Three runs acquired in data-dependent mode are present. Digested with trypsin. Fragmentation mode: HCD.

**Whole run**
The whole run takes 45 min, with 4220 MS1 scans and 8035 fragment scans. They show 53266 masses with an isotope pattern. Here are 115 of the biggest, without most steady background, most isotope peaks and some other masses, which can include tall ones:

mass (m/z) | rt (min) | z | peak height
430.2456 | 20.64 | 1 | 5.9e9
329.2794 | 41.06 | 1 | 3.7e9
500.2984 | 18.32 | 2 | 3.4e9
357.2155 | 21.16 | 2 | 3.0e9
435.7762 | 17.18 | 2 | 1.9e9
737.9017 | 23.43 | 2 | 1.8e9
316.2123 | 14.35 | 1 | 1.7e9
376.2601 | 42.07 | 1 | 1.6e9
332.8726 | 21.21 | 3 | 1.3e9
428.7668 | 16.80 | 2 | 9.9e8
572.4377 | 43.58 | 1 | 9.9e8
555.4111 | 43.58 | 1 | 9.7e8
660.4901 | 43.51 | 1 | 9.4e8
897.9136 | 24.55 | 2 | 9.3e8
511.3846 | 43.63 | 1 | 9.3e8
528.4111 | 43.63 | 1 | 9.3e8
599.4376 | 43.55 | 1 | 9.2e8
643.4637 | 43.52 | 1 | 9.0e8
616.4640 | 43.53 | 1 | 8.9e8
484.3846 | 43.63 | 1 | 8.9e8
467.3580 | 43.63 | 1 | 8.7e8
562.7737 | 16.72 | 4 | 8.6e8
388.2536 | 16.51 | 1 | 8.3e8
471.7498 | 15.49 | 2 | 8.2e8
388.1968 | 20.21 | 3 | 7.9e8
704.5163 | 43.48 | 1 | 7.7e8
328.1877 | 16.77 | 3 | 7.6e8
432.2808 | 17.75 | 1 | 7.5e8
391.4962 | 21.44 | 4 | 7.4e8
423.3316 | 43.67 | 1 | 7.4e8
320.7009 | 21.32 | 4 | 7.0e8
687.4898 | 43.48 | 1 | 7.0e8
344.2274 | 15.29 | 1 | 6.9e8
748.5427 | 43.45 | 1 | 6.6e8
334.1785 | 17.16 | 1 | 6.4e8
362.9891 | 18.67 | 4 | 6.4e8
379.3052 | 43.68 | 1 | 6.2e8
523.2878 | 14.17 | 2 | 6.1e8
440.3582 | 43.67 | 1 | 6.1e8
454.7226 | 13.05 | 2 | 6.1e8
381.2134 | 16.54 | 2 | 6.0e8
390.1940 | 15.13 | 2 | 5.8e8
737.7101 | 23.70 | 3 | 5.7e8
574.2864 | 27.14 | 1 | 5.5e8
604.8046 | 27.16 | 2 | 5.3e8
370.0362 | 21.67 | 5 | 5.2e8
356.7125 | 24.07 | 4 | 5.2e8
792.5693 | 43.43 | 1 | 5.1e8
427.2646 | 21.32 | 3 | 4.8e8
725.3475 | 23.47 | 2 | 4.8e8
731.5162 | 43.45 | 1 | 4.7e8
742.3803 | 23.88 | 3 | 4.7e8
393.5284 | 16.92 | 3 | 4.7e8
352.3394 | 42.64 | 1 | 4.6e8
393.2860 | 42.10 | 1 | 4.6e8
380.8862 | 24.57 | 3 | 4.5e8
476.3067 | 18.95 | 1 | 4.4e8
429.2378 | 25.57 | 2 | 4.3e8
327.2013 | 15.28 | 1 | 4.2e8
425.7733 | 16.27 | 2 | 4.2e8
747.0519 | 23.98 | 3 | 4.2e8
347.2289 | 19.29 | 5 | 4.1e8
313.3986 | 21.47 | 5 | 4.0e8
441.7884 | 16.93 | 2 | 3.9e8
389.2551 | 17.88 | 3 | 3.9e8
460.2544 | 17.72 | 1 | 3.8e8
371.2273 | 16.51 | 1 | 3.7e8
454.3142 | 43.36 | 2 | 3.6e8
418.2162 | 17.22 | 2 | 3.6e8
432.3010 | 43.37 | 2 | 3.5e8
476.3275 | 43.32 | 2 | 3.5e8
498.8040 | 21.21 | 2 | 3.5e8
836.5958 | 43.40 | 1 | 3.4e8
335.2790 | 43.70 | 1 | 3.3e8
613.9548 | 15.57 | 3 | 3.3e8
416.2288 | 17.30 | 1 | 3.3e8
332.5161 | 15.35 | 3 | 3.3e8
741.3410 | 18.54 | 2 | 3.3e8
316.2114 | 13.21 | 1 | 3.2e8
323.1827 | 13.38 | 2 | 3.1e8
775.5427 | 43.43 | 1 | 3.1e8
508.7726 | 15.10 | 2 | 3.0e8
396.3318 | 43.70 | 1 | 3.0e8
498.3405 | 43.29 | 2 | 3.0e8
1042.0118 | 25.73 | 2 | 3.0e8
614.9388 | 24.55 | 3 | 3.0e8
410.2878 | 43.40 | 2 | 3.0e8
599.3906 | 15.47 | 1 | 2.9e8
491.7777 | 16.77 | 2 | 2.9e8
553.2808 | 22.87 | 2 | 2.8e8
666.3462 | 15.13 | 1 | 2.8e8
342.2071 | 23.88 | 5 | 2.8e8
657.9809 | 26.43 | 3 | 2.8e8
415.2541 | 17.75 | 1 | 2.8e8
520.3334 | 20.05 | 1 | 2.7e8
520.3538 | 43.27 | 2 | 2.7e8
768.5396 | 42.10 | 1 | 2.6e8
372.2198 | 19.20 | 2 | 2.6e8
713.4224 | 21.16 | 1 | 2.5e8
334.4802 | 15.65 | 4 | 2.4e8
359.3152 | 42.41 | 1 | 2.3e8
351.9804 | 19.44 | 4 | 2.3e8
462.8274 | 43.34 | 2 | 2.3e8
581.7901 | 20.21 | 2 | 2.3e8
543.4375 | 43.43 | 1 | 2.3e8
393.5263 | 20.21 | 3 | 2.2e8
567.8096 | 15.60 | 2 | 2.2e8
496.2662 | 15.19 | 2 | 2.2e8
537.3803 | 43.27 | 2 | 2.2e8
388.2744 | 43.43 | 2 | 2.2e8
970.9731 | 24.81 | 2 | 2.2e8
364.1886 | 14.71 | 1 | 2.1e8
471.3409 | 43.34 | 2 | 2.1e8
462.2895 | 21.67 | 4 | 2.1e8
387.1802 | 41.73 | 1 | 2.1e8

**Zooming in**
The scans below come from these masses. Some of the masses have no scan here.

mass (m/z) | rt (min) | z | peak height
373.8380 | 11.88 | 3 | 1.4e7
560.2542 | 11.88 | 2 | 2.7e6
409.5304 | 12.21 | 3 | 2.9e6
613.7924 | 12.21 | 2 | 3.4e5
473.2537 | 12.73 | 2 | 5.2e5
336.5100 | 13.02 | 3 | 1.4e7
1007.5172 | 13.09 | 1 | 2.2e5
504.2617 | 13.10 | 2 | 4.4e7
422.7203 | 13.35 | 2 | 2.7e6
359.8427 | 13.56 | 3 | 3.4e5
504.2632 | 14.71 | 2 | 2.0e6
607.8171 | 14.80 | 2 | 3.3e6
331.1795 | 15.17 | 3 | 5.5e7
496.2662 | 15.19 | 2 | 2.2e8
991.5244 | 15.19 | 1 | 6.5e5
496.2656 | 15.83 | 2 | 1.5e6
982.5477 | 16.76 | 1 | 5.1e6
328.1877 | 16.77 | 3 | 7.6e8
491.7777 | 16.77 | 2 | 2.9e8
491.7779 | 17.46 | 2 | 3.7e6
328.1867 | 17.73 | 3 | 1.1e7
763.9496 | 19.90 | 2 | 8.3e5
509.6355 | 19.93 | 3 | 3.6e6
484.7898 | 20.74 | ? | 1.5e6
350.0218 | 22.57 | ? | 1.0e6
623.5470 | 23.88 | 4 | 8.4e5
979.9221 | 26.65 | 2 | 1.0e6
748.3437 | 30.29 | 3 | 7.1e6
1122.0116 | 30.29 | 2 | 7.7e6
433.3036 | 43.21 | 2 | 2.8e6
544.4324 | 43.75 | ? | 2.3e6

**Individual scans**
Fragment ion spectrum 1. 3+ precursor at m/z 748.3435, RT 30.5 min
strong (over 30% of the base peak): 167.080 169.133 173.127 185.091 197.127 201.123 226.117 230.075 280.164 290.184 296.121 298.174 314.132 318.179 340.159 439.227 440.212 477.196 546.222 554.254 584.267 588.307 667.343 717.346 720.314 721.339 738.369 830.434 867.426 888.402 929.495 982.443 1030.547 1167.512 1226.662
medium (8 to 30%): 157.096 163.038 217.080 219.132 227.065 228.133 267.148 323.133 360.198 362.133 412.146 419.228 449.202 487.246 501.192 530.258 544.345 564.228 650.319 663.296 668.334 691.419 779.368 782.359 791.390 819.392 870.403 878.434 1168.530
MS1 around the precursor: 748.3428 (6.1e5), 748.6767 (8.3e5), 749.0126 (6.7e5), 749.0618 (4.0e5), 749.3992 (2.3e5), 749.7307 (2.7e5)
Proposed peptide: NPQVDIAEDNAFFPSEYSLS (99%)
Matched peaks: 201.123 y2-H2O; 219.132 y2; 296.121 int PSE-H2O; 314.132 int PSE; 323.133 b3-NH3; 340.159 b3; 439.227 b4; 440.212 int PQVD; 477.196 int PSEY; 554.254 b5; 564.228 int PSEYS; 650.319 b6-NH3; 667.343 b6; 721.339 b7-NH3; 738.369 b7; 782.359 y7; 867.426 b8; 982.443 b9; 1167.512 b11

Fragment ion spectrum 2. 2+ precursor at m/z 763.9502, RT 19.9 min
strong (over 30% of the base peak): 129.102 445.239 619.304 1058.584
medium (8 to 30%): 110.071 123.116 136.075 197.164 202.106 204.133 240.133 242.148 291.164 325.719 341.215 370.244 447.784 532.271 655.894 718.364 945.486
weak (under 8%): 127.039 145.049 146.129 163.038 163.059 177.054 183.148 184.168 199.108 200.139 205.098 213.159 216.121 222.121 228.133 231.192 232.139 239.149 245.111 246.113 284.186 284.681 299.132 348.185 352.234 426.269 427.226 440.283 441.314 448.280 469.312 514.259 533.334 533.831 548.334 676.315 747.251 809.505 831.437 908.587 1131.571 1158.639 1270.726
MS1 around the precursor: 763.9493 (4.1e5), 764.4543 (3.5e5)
Proposed peptide: KQLVLNLVSSPGSGK (99%)
Matched peaks: 129.102 y1-H2O; 200.139 int LN-CO; 204.133 y2; 213.159 int LV; 228.133 int LN; 239.149 b2-H2O; 240.133 b2-NH3; 242.148 int QL; 291.164 y3; 299.132 int PGSG; 341.215 int QLV; 348.185 y4; 352.234 b3-H2O; 370.244 b3; 427.226 y5-H2O; 440.283 int LVLN; 441.314 a4; 445.239 y5; 469.312 b4; 514.259 y6-H2O; 532.271 y6; 619.304 y7; 718.364 y8; 908.587 b8; 945.486 y10; 1058.584 y11; 1270.726 y13

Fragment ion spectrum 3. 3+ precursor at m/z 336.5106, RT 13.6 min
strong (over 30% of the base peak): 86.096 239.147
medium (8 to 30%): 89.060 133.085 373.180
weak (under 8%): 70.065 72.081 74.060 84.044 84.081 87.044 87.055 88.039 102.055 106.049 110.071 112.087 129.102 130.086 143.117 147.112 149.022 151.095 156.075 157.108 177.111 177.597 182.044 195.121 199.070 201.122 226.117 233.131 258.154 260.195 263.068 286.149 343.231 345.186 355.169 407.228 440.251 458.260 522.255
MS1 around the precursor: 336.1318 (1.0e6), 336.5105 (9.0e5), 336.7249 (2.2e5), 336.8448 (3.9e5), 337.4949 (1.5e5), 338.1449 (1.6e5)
Proposed peptide: RESLDM[Oxidation]IK (99%)
Matched peaks: 74.060 y1^2; 84.044 immonium E-H2O; 84.081 immonium K-NH3; 86.096 immonium L/I; 88.039 immonium D; 102.055 immonium E; 112.087 immonium R-NH3; 129.102 y1-H2O; 130.086 y1-NH3; 147.112 y1; 258.154 a2; 260.195 y2; 286.149 b2; 343.231 y3-CH4SO; 345.186 a3; 355.169 b3-H2O; 373.180 b3; 407.228 y3; 458.260 y4-CH4SO; 522.255 y4

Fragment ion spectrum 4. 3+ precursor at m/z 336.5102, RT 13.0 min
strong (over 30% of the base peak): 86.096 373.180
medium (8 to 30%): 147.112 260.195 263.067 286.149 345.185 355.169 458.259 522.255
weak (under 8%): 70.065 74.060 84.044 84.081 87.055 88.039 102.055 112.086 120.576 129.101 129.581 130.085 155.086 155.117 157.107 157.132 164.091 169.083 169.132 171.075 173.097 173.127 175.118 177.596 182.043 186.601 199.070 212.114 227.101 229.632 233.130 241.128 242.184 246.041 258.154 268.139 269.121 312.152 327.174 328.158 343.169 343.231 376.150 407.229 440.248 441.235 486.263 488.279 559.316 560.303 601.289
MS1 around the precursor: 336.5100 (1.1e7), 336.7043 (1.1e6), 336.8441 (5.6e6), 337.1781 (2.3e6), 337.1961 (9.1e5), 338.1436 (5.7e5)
The same precursor as scan 3. The peaks in common include that scan's b2, b3, y1, y1^2, y2, y3 and y4.
Proposed peptide: RESLDM[Oxidation]IK (99%)
Matched peaks: 74.060 y1^2; 84.044 immonium E-H2O; 84.081 immonium K-NH3; 86.096 immonium L/I; 88.039 immonium D; 102.055 immonium E; 112.086 immonium R-NH3; 129.101 y1-H2O; 130.085 y1-NH3; 147.112 y1; 242.184 y2-H2O; 258.154 a2; 260.195 y2; 263.067 int DM[Oxidation]; 268.139 b2-H2O; 269.121 b2-NH3; 286.149 b2; 343.231 y3-CH4SO; 345.185 a3; 355.169 b3-H2O; 373.180 b3; 376.150 int LDM[Oxidation]; 407.229 y3; 458.259 y4-CH4SO; 486.263 b4; 522.255 y4; 601.289 b5

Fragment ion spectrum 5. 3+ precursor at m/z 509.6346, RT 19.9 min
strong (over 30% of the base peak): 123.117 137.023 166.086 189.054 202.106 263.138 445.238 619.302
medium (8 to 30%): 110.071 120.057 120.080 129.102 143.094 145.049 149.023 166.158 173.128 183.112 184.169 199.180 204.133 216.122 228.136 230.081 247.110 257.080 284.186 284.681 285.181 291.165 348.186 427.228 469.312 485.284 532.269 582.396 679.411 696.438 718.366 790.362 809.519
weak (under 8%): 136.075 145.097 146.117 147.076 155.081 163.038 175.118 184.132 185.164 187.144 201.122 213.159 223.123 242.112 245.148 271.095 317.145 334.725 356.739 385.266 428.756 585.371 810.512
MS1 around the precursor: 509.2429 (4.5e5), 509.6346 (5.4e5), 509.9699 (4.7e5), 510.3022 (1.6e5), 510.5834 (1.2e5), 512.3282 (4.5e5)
Same neutral mass as scan 2, in a different charge state and at about the same time. Recurring here: scan 2's b4, y2, y3, y4, y5, y6, y7 and y8.
Proposed peptide: KQLVLNLVSSPGSGK (99%)
Matched peaks: 120.080 b2-H2O^2; 129.102 y1-H2O; 166.086 y4-NH3^2; 204.133 y2; 223.123 y5^2; 242.112 int SPG; 291.165 y3; 348.186 y4; 427.228 y5-H2O; 445.238 y5; 469.312 b4; 532.269 y6; 582.396 b5; 619.302 y7; 679.411 b6-NH3; 696.438 b6; 718.366 y8; 809.519 b7

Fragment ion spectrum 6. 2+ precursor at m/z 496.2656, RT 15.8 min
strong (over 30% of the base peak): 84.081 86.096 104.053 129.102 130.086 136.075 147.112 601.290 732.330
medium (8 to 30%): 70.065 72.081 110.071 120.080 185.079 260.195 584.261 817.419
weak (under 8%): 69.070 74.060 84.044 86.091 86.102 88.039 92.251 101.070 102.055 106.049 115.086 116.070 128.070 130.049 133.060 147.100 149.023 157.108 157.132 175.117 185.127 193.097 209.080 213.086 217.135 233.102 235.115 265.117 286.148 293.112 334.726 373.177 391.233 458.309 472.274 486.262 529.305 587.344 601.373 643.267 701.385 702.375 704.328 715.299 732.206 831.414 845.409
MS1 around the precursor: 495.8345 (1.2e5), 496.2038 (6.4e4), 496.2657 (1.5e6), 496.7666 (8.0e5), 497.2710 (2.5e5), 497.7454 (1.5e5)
Relative to scan 4, this peptide measures about 15.99 Da lighter. The peaks in common include scan 4's b2, b3, b4, b5, y1 and y2. Shifted by that mass: that scan's y3 to 391.233.
Proposed peptide: RESLDMIK (99%)
Matched peaks: 84.044 immonium E-H2O; 84.081 immonium K-NH3; 86.096 immonium L/I; 88.039 immonium D; 102.055 immonium E; 104.053 immonium M; 129.102 y1-H2O; 130.086 y1-NH3; 147.112 y1; 260.195 y2; 286.148 b2; 373.177 b3; 391.233 y3; 486.262 b4; 584.261 b5-NH3; 601.290 b5; 704.328 a6; 715.299 b6-NH3; 732.330 b6; 817.419 y7-H2O; 845.409 b7

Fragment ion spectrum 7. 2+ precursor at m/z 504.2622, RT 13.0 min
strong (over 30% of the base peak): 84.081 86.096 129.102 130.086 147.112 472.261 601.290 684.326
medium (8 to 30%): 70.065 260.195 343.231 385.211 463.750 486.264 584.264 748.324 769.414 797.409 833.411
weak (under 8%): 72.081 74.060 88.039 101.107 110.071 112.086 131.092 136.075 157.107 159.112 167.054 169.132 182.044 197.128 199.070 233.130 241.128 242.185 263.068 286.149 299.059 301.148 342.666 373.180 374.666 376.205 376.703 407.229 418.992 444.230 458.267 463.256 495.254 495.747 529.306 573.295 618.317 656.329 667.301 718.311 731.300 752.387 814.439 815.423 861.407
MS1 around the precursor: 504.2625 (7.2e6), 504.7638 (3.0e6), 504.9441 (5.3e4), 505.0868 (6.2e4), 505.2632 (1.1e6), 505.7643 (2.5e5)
The same neutral mass as scan 3, at another charge. Shared peaks include that scan's b2, b3, y1, y2 and y3.
Proposed peptide: RESLDM[Oxidation]IK (99%)
Matched peaks: 84.081 immonium K-NH3; 86.096 immonium L/I; 88.039 immonium D; 101.107 immonium K; 112.086 immonium R-NH3; 129.102 y1-H2O; 130.086 y1-NH3; 147.112 y1; 242.185 y2-H2O; 260.195 y2; 263.068 int DM[Oxidation]; 286.149 b2; 301.148 b5^2; 343.231 y3-CH4SO; 373.180 b3; 374.666 b6^2; 407.229 y3; 458.267 a4; 472.261 precursor-CH4SO^2; 486.264 b4; 495.254 precursor-H2O^2; 495.747 precursor-NH3^2; 573.295 a5; 584.264 b5-NH3; 601.290 b5; 618.317 y5-NH3; 684.326 b6-CH4SO; 731.300 b6-NH3; 748.324 b6; 797.409 b7-CH4SO; 833.411 a7; 861.407 b7

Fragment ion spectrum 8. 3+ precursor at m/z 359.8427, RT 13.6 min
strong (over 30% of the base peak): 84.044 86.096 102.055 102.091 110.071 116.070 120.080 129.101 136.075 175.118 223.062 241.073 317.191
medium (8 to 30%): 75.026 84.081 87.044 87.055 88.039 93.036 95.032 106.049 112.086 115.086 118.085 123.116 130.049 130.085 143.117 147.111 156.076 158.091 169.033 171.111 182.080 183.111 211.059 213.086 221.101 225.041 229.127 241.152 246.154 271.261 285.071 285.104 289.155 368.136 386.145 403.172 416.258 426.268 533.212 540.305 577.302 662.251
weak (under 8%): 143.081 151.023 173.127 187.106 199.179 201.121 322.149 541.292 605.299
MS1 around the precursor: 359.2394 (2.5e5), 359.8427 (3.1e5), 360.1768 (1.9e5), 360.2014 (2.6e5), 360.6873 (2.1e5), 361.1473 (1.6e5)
Proposed peptide: M[Oxidation]HTFEVAAR (99%)
Matched peaks: 84.044 immonium E-H2O; 102.055 immonium E; 110.071 immonium H; 112.086 immonium R-NH3; 120.080 immonium F; 158.091 y1-NH3; 175.118 y1; 221.101 b2-CH4SO; 229.127 y2-NH3; 246.154 y2; 317.191 y3; 322.149 b3-CH4SO; 368.136 b3-H2O; 386.145 b3; 416.258 y4; 533.212 b4; 662.251 b5

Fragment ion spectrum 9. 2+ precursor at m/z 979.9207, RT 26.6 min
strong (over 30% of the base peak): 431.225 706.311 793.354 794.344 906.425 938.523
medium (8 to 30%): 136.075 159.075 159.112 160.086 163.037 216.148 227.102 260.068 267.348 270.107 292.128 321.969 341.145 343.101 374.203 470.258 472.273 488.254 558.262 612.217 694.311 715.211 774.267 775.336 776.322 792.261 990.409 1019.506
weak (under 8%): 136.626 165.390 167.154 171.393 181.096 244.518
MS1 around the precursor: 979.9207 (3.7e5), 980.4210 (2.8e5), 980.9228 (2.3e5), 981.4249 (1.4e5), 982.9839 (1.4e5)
Proposed peptide: no confident match

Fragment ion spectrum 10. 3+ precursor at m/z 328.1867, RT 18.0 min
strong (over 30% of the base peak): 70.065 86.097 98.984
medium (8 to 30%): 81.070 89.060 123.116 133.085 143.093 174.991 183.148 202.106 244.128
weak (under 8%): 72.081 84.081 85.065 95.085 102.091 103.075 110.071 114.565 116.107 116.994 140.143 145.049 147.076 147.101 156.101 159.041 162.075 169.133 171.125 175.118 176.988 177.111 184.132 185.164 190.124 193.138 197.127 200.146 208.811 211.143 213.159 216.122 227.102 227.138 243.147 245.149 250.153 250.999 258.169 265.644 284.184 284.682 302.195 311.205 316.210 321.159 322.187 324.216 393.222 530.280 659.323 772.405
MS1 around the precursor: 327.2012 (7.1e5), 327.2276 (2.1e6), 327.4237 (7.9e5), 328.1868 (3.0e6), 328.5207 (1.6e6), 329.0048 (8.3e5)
Proposed peptide: LPIEHAFR (99%)
Matched peaks: 70.065 immonium P; 86.097 immonium L/I; 110.071 immonium H; 175.118 y1; 183.148 a2; 211.143 b2; 265.644 y4^2; 321.159 y5-H2O^2; 322.187 y2; 393.222 y3; 530.280 y4; 659.323 y5; 772.405 y6

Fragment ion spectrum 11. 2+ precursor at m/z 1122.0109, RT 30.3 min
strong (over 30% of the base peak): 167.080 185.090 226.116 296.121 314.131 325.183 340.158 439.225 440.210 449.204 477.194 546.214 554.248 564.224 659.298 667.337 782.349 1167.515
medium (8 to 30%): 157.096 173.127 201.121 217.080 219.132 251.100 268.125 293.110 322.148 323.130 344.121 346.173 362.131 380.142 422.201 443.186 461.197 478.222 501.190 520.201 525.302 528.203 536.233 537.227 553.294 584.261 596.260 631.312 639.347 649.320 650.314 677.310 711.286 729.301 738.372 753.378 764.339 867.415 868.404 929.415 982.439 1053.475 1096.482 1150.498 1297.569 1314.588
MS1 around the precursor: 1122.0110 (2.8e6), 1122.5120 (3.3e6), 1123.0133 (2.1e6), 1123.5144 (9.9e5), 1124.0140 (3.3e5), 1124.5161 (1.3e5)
The same neutral mass as scan 1, at another charge and at about the same time. The peaks in common include that scan's b5, b6, b7, b8, b9, b11, y2 and y7.
Proposed peptide: NPQVDIAEDNAFFPSEYSLS (99%)
Matched peaks: 201.121 y2-H2O; 219.132 y2; 296.121 int PSE-H2O; 314.131 int PSE; 322.148 b3-H2O; 323.130 b3-NH3; 325.183 int PQV; 340.158 b3; 362.131 int SEY-H2O; 380.142 int SEY; 422.201 b4-NH3; 439.225 b4; 440.210 int PQVD; 461.197 int FPSE; 477.194 int PSEY; 537.227 b5-NH3; 553.294 int PQVDI; 554.248 b5; 564.224 int PSEYS; 649.320 b6-H2O; 650.314 b6-NH3; 667.337 b6; 677.310 int PSEYSL; 738.372 b7; 764.339 y7-H2O; 782.349 y7; 867.415 b8; 929.415 y8; 982.439 b9; 1096.482 b10; 1150.498 b11-NH3; 1167.515 b11; 1314.588 b12

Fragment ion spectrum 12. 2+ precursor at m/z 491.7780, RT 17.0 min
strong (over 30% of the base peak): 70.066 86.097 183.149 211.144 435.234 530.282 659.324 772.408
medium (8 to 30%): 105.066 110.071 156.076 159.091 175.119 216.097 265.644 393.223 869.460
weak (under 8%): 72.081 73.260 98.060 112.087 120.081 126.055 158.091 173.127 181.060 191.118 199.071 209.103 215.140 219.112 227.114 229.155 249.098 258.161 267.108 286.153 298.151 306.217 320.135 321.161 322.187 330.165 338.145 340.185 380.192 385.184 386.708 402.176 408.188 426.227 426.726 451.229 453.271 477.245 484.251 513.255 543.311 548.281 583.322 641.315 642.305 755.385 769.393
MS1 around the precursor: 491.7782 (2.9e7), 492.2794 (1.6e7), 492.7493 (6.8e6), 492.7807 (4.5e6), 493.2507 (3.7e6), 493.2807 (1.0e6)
Same neutral mass as scan 10, at another charge. Shared peaks include that scan's b2, y1, y2, y3, y4, y4^2, y5 and y6.
Proposed peptide: LPIEHAFR (99%)
Matched peaks: 70.066 immonium P; 86.097 immonium L/I; 110.071 immonium H; 112.087 immonium R-NH3; 120.081 immonium F; 158.091 y1-NH3; 175.119 y1; 183.149 a2; 191.118 int AF-CO; 209.103 int HA; 211.144 b2; 219.112 int AF; 249.098 int EH-H2O; 265.644 y4^2; 267.108 int EH; 306.217 b3-H2O; 320.135 int EHA-H2O; 321.161 y5-H2O^2; 322.187 y2; 330.165 y5^2; 338.145 int EHA; 340.185 int PIE; 380.192 int IEH; 386.708 y6^2; 393.223 y3; 426.227 y7-H2O^2; 426.726 y7-H2O^2 iso1; 435.234 y7^2; 451.229 int IEHA; 453.271 b4; 477.245 int PIEH; 513.255 y4-NH3; 530.282 y4; 548.281 int PIEHA; 641.315 y5-H2O; 659.324 y5; 755.385 y6-NH3; 772.408 y6; 869.460 y7

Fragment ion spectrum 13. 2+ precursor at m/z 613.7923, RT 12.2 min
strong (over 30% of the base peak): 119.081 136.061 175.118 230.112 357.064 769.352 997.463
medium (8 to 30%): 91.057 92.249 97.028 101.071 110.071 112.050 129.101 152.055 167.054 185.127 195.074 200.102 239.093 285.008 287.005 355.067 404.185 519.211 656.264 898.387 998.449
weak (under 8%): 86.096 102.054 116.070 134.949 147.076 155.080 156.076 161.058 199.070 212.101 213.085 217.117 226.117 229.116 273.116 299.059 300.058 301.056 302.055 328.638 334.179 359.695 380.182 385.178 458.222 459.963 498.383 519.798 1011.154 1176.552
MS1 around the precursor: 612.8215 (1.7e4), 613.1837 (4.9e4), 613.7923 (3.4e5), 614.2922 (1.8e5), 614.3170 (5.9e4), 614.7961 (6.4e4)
Proposed peptide: TQVELHDNDR (99%)
Matched peaks: 86.096 immonium L/I; 101.071 immonium Q; 102.054 immonium E; 110.071 immonium H; 175.118 y1; 212.101 b2-H2O; 213.085 b2-NH3; 229.116 int VE; 230.112 b2; 273.116 y2-NH3; 328.638 y5^2; 385.178 y6^2; 404.185 y3; 458.222 b4; 519.211 y4; 656.264 y5; 769.352 y6; 898.387 y7; 997.463 y8

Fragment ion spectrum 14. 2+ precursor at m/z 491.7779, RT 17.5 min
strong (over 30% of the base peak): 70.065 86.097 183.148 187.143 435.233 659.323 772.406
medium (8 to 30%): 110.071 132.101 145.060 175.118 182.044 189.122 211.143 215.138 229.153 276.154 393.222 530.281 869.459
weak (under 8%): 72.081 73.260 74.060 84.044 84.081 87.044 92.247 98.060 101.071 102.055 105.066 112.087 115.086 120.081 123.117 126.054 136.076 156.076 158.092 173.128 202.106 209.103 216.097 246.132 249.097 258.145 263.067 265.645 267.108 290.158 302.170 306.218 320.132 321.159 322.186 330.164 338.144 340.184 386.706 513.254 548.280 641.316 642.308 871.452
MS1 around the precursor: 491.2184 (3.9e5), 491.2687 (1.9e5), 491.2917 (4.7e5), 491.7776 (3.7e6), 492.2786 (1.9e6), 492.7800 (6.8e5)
The same precursor as scan 12. Shared peaks include that scan's y4, y4^2, y5, y5^2, y6, y6^2, y7 and y7^2.
Proposed peptide: LPIEHAFR (99%)
Matched peaks: 70.065 immonium P; 84.044 immonium E-H2O; 86.097 immonium L/I; 102.055 immonium E; 110.071 immonium H; 112.087 immonium R-NH3; 120.081 immonium F; 158.092 y1-NH3; 175.118 y1; 183.148 a2; 209.103 int HA; 211.143 b2; 249.097 int EH-H2O; 265.645 y4^2; 267.108 int EH; 306.218 b3-H2O; 320.132 int EHA-H2O; 321.159 y5-H2O^2; 322.186 y2; 330.164 y5^2; 338.144 int EHA; 340.184 int PIE; 386.706 y6^2; 393.222 y3; 435.233 y7^2; 513.254 y4-NH3; 530.281 y4; 548.280 int PIEHA; 641.316 y5-H2O; 659.323 y5; 772.406 y6; 869.459 y7

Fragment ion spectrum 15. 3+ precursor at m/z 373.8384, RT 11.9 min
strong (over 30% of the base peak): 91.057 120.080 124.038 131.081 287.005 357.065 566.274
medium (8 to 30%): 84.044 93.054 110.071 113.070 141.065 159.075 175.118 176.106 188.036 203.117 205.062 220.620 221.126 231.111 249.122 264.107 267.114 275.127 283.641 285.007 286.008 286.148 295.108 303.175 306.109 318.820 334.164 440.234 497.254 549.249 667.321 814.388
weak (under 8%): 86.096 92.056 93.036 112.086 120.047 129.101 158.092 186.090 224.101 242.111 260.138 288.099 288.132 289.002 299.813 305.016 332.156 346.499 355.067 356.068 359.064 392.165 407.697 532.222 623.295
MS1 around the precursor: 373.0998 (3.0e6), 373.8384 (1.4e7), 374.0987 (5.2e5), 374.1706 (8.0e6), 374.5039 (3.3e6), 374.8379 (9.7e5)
Proposed peptide: unassigned

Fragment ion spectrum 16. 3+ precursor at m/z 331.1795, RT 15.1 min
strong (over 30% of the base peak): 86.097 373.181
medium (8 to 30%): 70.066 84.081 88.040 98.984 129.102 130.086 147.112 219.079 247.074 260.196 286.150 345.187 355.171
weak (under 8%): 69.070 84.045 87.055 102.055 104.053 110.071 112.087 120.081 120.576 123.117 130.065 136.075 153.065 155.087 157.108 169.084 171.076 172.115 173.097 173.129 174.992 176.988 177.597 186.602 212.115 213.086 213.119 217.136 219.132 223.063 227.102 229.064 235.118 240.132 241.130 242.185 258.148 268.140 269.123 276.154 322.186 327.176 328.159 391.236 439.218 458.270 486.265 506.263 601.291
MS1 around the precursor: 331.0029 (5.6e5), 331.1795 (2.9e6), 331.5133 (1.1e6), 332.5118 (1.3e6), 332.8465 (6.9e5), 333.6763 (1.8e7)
The same neutral mass as scan 6, in a different charge state. Recurring here: that scan's b2, b3, b4, b5, y1, y2 and y3.
Proposed peptide: RESLDMIK (99%)
Matched peaks: 84.045 immonium E-H2O; 84.081 immonium K-NH3; 86.097 immonium L/I; 88.040 immonium D; 102.055 immonium E; 104.053 immonium M; 112.087 immonium R-NH3; 129.102 y1-H2O; 130.086 y1-NH3; 147.112 y1; 219.079 int DM-CO; 242.185 y2-H2O; 247.074 int DM; 260.196 y2; 268.140 b2-H2O; 269.123 b2-NH3; 286.150 b2; 345.187 a3; 355.171 b3-H2O; 373.181 b3; 391.236 y3; 458.270 a4; 486.265 b4; 506.263 y4; 601.291 b5

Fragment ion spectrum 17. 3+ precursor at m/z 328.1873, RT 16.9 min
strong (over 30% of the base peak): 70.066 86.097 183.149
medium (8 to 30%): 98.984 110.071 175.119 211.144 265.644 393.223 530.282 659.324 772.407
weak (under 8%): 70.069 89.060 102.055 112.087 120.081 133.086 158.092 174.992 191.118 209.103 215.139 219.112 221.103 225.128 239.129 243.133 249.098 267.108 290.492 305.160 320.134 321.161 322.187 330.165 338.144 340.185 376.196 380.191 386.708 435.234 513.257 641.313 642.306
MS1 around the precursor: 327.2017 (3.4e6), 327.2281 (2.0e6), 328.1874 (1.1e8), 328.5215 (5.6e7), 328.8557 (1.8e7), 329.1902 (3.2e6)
The same neutral mass as scan 14, at another charge. Recurring here: that scan's y3, y4, y4^2, y5, y5^2, y6, y6^2 and y7^2.
Proposed peptide: LPIEHAFR (99%)
Matched peaks: 70.066 immonium P; 86.097 immonium L/I; 102.055 immonium E; 110.071 immonium H; 112.087 immonium R-NH3; 120.081 immonium F; 158.092 y1-NH3; 175.119 y1; 183.149 a2; 191.118 int AF-CO; 209.103 int HA; 211.144 b2; 215.139 int IE-CO; 219.112 int AF; 243.133 int IE; 249.098 int EH-H2O; 265.644 y4^2; 267.108 int EH; 290.492 y7^3; 305.160 y2-NH3; 320.134 int EHA-H2O; 321.161 y5-H2O^2; 322.187 y2; 330.165 y5^2; 338.144 int EHA; 340.185 int PIE; 376.196 y3-NH3; 380.191 int IEH; 386.708 y6^2; 393.223 y3; 435.234 y7^2; 513.257 y4-NH3; 530.282 y4; 641.313 y5-H2O; 659.324 y5; 772.407 y6

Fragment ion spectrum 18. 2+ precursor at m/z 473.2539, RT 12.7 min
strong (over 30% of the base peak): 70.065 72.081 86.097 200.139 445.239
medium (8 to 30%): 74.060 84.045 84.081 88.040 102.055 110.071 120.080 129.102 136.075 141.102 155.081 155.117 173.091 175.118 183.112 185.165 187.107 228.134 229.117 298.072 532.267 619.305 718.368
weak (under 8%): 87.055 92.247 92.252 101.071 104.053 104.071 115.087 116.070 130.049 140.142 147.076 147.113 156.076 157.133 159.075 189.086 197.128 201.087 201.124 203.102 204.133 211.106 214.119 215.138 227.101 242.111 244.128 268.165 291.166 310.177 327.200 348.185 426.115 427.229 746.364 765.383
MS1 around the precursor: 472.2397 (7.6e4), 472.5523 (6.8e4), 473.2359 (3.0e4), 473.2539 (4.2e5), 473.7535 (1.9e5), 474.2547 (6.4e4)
Compared with scan 5, this peptide measures about 581.39 Da lighter. The peaks in common include scan 5's y2, y3, y4, y5, y6, y7 and y8. Shifted by that mass: scan 5's b7 to 228.134 (b2 here).
Proposed peptide: NLVSSPGSGK (99%)
Matched peaks: 70.065 immonium P; 72.081 immonium V; 84.081 immonium K-NH3; 86.097 immonium L/I; 87.055 a1; 129.102 y1-H2O; 147.113 y1; 155.081 int PG; 187.107 y2-NH3; 200.139 a2; 204.133 y2; 211.106 b2-NH3; 214.119 y5-H2O^2; 228.134 b2; 242.111 int SPG; 291.166 y3; 310.177 b3-NH3; 327.200 b3; 348.185 y4; 427.229 y5-H2O; 445.239 y5; 532.267 y6; 619.305 y7; 718.368 y8

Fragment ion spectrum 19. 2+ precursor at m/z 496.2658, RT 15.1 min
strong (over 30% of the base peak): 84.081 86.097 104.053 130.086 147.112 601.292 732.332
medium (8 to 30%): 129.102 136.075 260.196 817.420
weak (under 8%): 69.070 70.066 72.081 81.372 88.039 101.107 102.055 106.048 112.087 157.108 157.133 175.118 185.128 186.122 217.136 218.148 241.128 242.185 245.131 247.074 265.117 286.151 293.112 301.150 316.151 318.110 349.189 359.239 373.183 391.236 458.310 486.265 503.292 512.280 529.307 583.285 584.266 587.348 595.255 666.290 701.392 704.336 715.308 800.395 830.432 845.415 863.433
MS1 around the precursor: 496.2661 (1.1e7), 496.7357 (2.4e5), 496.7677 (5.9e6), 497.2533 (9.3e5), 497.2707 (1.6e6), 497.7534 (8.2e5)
Same neutral mass as scan 16, in a different charge state and at about the same time. Shared peaks include that scan's b2, b3, b4, b5, y1, y2 and y3.
Proposed peptide: RESLDMIK (99%)
Matched peaks: 84.081 immonium K-NH3; 86.097 immonium L/I; 88.039 immonium D; 101.107 immonium K; 102.055 immonium E; 104.053 immonium M; 112.087 immonium R-NH3; 129.102 y1-H2O; 130.086 y1-NH3; 147.112 y1; 217.136 int MI-CO; 242.185 y2-H2O; 245.131 int MI; 247.074 int DM; 260.196 y2; 286.151 b2; 301.150 b5^2; 316.151 int SLD; 373.183 b3; 391.236 y3; 486.265 b4; 583.285 b5-H2O; 584.266 b5-NH3; 601.292 b5; 704.336 a6; 715.308 b6-NH3; 732.332 b6; 817.420 a7; 845.415 b7

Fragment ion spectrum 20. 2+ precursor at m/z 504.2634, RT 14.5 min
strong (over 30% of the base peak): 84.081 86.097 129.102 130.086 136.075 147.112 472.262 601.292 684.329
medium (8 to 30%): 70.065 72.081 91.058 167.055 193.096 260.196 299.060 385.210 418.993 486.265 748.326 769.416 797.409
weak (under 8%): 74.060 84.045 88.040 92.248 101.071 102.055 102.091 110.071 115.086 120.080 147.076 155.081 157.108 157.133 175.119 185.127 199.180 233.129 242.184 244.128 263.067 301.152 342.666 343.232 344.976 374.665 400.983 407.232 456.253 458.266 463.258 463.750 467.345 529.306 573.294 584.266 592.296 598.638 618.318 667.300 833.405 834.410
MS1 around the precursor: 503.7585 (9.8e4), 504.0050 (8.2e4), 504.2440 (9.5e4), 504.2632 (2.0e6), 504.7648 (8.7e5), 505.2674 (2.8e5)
The same neutral mass as scan 3, at another charge. Recurring here: that scan's y1, y2 and y3.
Proposed peptide: RESLDM[Oxidation]IK (95%)
Matched peaks: 84.045 immonium E-H2O; 84.081 immonium K-NH3; 86.097 immonium L/I; 88.040 immonium D; 102.055 immonium E; 129.102 y1-H2O; 130.086 y1-NH3; 147.112 y1; 242.184 y2-H2O; 260.196 y2; 263.067 int DM[Oxidation]; 301.152 b5^2; 343.232 y3-CH4SO; 374.665 b6^2; 407.232 y3; 472.262 precursor-CH4SO^2; 486.265 b4; 573.294 a5; 584.266 b5-NH3; 601.292 b5; 618.318 y5-NH3; 684.329 b6-CH4SO; 748.326 b6; 797.409 b7-CH4SO; 833.405 y7-H2O; 834.410 y7-H2O iso1

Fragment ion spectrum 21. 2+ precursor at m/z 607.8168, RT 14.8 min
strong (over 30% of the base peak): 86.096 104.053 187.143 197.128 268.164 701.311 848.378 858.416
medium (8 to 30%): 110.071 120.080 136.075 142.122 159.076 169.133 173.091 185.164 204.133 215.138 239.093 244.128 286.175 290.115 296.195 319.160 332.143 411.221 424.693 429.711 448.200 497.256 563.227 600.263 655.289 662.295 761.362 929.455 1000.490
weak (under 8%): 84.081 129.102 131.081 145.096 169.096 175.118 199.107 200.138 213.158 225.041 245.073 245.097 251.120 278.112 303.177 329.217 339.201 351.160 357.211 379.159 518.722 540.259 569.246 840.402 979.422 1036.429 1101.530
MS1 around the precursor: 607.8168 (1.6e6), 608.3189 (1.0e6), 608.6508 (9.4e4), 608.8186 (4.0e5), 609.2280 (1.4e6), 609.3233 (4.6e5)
Proposed peptide: ITAAPVVDEN[Deamidated]GK (99%)
Matched peaks: 84.081 immonium K-NH3; 86.096 immonium L/I; 129.102 y1-H2O; 145.096 int TA-CO; 169.096 int AP; 173.091 int TA; 187.143 a2; 197.128 b2-H2O; 204.133 y2; 215.138 b2; 244.128 int TAA; 245.073 int DE; 268.164 b3-H2O; 286.175 b3; 296.195 int PVV; 319.160 y3; 329.217 a4; 339.201 b4-H2O; 357.211 b4; 411.221 int PVVD; 429.711 y8^2; 448.200 y4; 563.227 y5; 655.289 int PVVDEN[Deamidated]; 662.295 y6; 761.362 y7; 840.402 y8-H2O; 858.416 y8; 929.455 y9; 1000.490 y10; 1101.530 y11

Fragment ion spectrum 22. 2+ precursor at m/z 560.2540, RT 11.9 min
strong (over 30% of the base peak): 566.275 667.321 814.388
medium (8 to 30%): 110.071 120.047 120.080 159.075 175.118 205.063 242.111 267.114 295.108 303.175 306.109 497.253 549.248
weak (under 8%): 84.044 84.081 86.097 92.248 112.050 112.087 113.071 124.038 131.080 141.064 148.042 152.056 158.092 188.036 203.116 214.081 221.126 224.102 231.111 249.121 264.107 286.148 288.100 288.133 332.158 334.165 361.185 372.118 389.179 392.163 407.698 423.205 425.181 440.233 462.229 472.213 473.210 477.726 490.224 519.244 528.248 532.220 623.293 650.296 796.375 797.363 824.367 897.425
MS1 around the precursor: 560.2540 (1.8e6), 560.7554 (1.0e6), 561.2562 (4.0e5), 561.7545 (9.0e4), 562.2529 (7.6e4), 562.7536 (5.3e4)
Proposed peptide: none found

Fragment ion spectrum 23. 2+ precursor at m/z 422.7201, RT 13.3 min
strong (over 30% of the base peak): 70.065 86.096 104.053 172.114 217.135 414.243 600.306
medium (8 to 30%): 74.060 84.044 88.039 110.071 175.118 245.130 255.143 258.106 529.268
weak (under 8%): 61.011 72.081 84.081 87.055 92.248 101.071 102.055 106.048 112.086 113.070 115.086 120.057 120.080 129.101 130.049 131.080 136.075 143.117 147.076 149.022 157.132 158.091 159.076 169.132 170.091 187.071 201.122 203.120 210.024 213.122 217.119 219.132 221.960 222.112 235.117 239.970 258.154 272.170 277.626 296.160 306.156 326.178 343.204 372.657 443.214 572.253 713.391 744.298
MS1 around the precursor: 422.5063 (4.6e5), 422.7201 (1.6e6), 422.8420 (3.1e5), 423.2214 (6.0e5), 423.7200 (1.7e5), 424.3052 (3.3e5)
Proposed peptide: MIADAAPR (99%)
Matched peaks: 70.065 immonium P; 86.096 immonium L/I; 88.039 immonium D; 104.053 immonium M; 112.086 immonium R-NH3; 158.091 y1-NH3; 159.076 int AD-CO; 175.118 y1; 187.071 int AD; 217.135 a2; 245.130 b2; 255.143 y2-NH3; 258.106 int ADA; 272.170 y2; 326.178 y3-NH3; 343.204 y3; 414.243 y4; 529.268 y5; 600.306 y6; 713.391 y7

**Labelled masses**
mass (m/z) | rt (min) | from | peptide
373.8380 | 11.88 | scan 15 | unassigned
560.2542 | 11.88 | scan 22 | unassigned
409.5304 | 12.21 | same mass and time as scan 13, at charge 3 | TQVELHDNDR
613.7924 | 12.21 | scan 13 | TQVELHDNDR
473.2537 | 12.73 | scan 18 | NLVSSPGSGK
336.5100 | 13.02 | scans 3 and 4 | RESLDM[Oxidation]IK
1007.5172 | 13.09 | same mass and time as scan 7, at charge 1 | RESLDM[Oxidation]IK
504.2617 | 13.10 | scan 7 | RESLDM[Oxidation]IK
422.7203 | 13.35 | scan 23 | MIADAAPR
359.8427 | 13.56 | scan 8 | M[Oxidation]HTFEVAAR
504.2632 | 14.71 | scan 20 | RESLDM[Oxidation]IK
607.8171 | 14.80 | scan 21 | ITAAPVVDEN[Deamidated]GK
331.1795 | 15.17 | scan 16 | RESLDMIK
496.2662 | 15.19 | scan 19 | RESLDMIK
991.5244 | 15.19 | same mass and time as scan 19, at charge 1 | RESLDMIK
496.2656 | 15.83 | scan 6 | RESLDMIK
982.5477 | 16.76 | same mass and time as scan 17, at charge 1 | LPIEHAFR
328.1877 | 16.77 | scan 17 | LPIEHAFR
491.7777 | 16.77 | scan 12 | LPIEHAFR
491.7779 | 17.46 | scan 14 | LPIEHAFR
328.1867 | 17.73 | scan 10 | LPIEHAFR
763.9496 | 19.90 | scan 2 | KQLVLNLVSSPGSGK
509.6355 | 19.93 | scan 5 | KQLVLNLVSSPGSGK
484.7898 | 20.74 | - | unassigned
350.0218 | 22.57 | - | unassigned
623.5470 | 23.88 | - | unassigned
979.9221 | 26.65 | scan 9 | unassigned
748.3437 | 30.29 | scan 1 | NPQVDIAEDNAFFPSEYSLS
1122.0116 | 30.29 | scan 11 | NPQVDIAEDNAFFPSEYSLS
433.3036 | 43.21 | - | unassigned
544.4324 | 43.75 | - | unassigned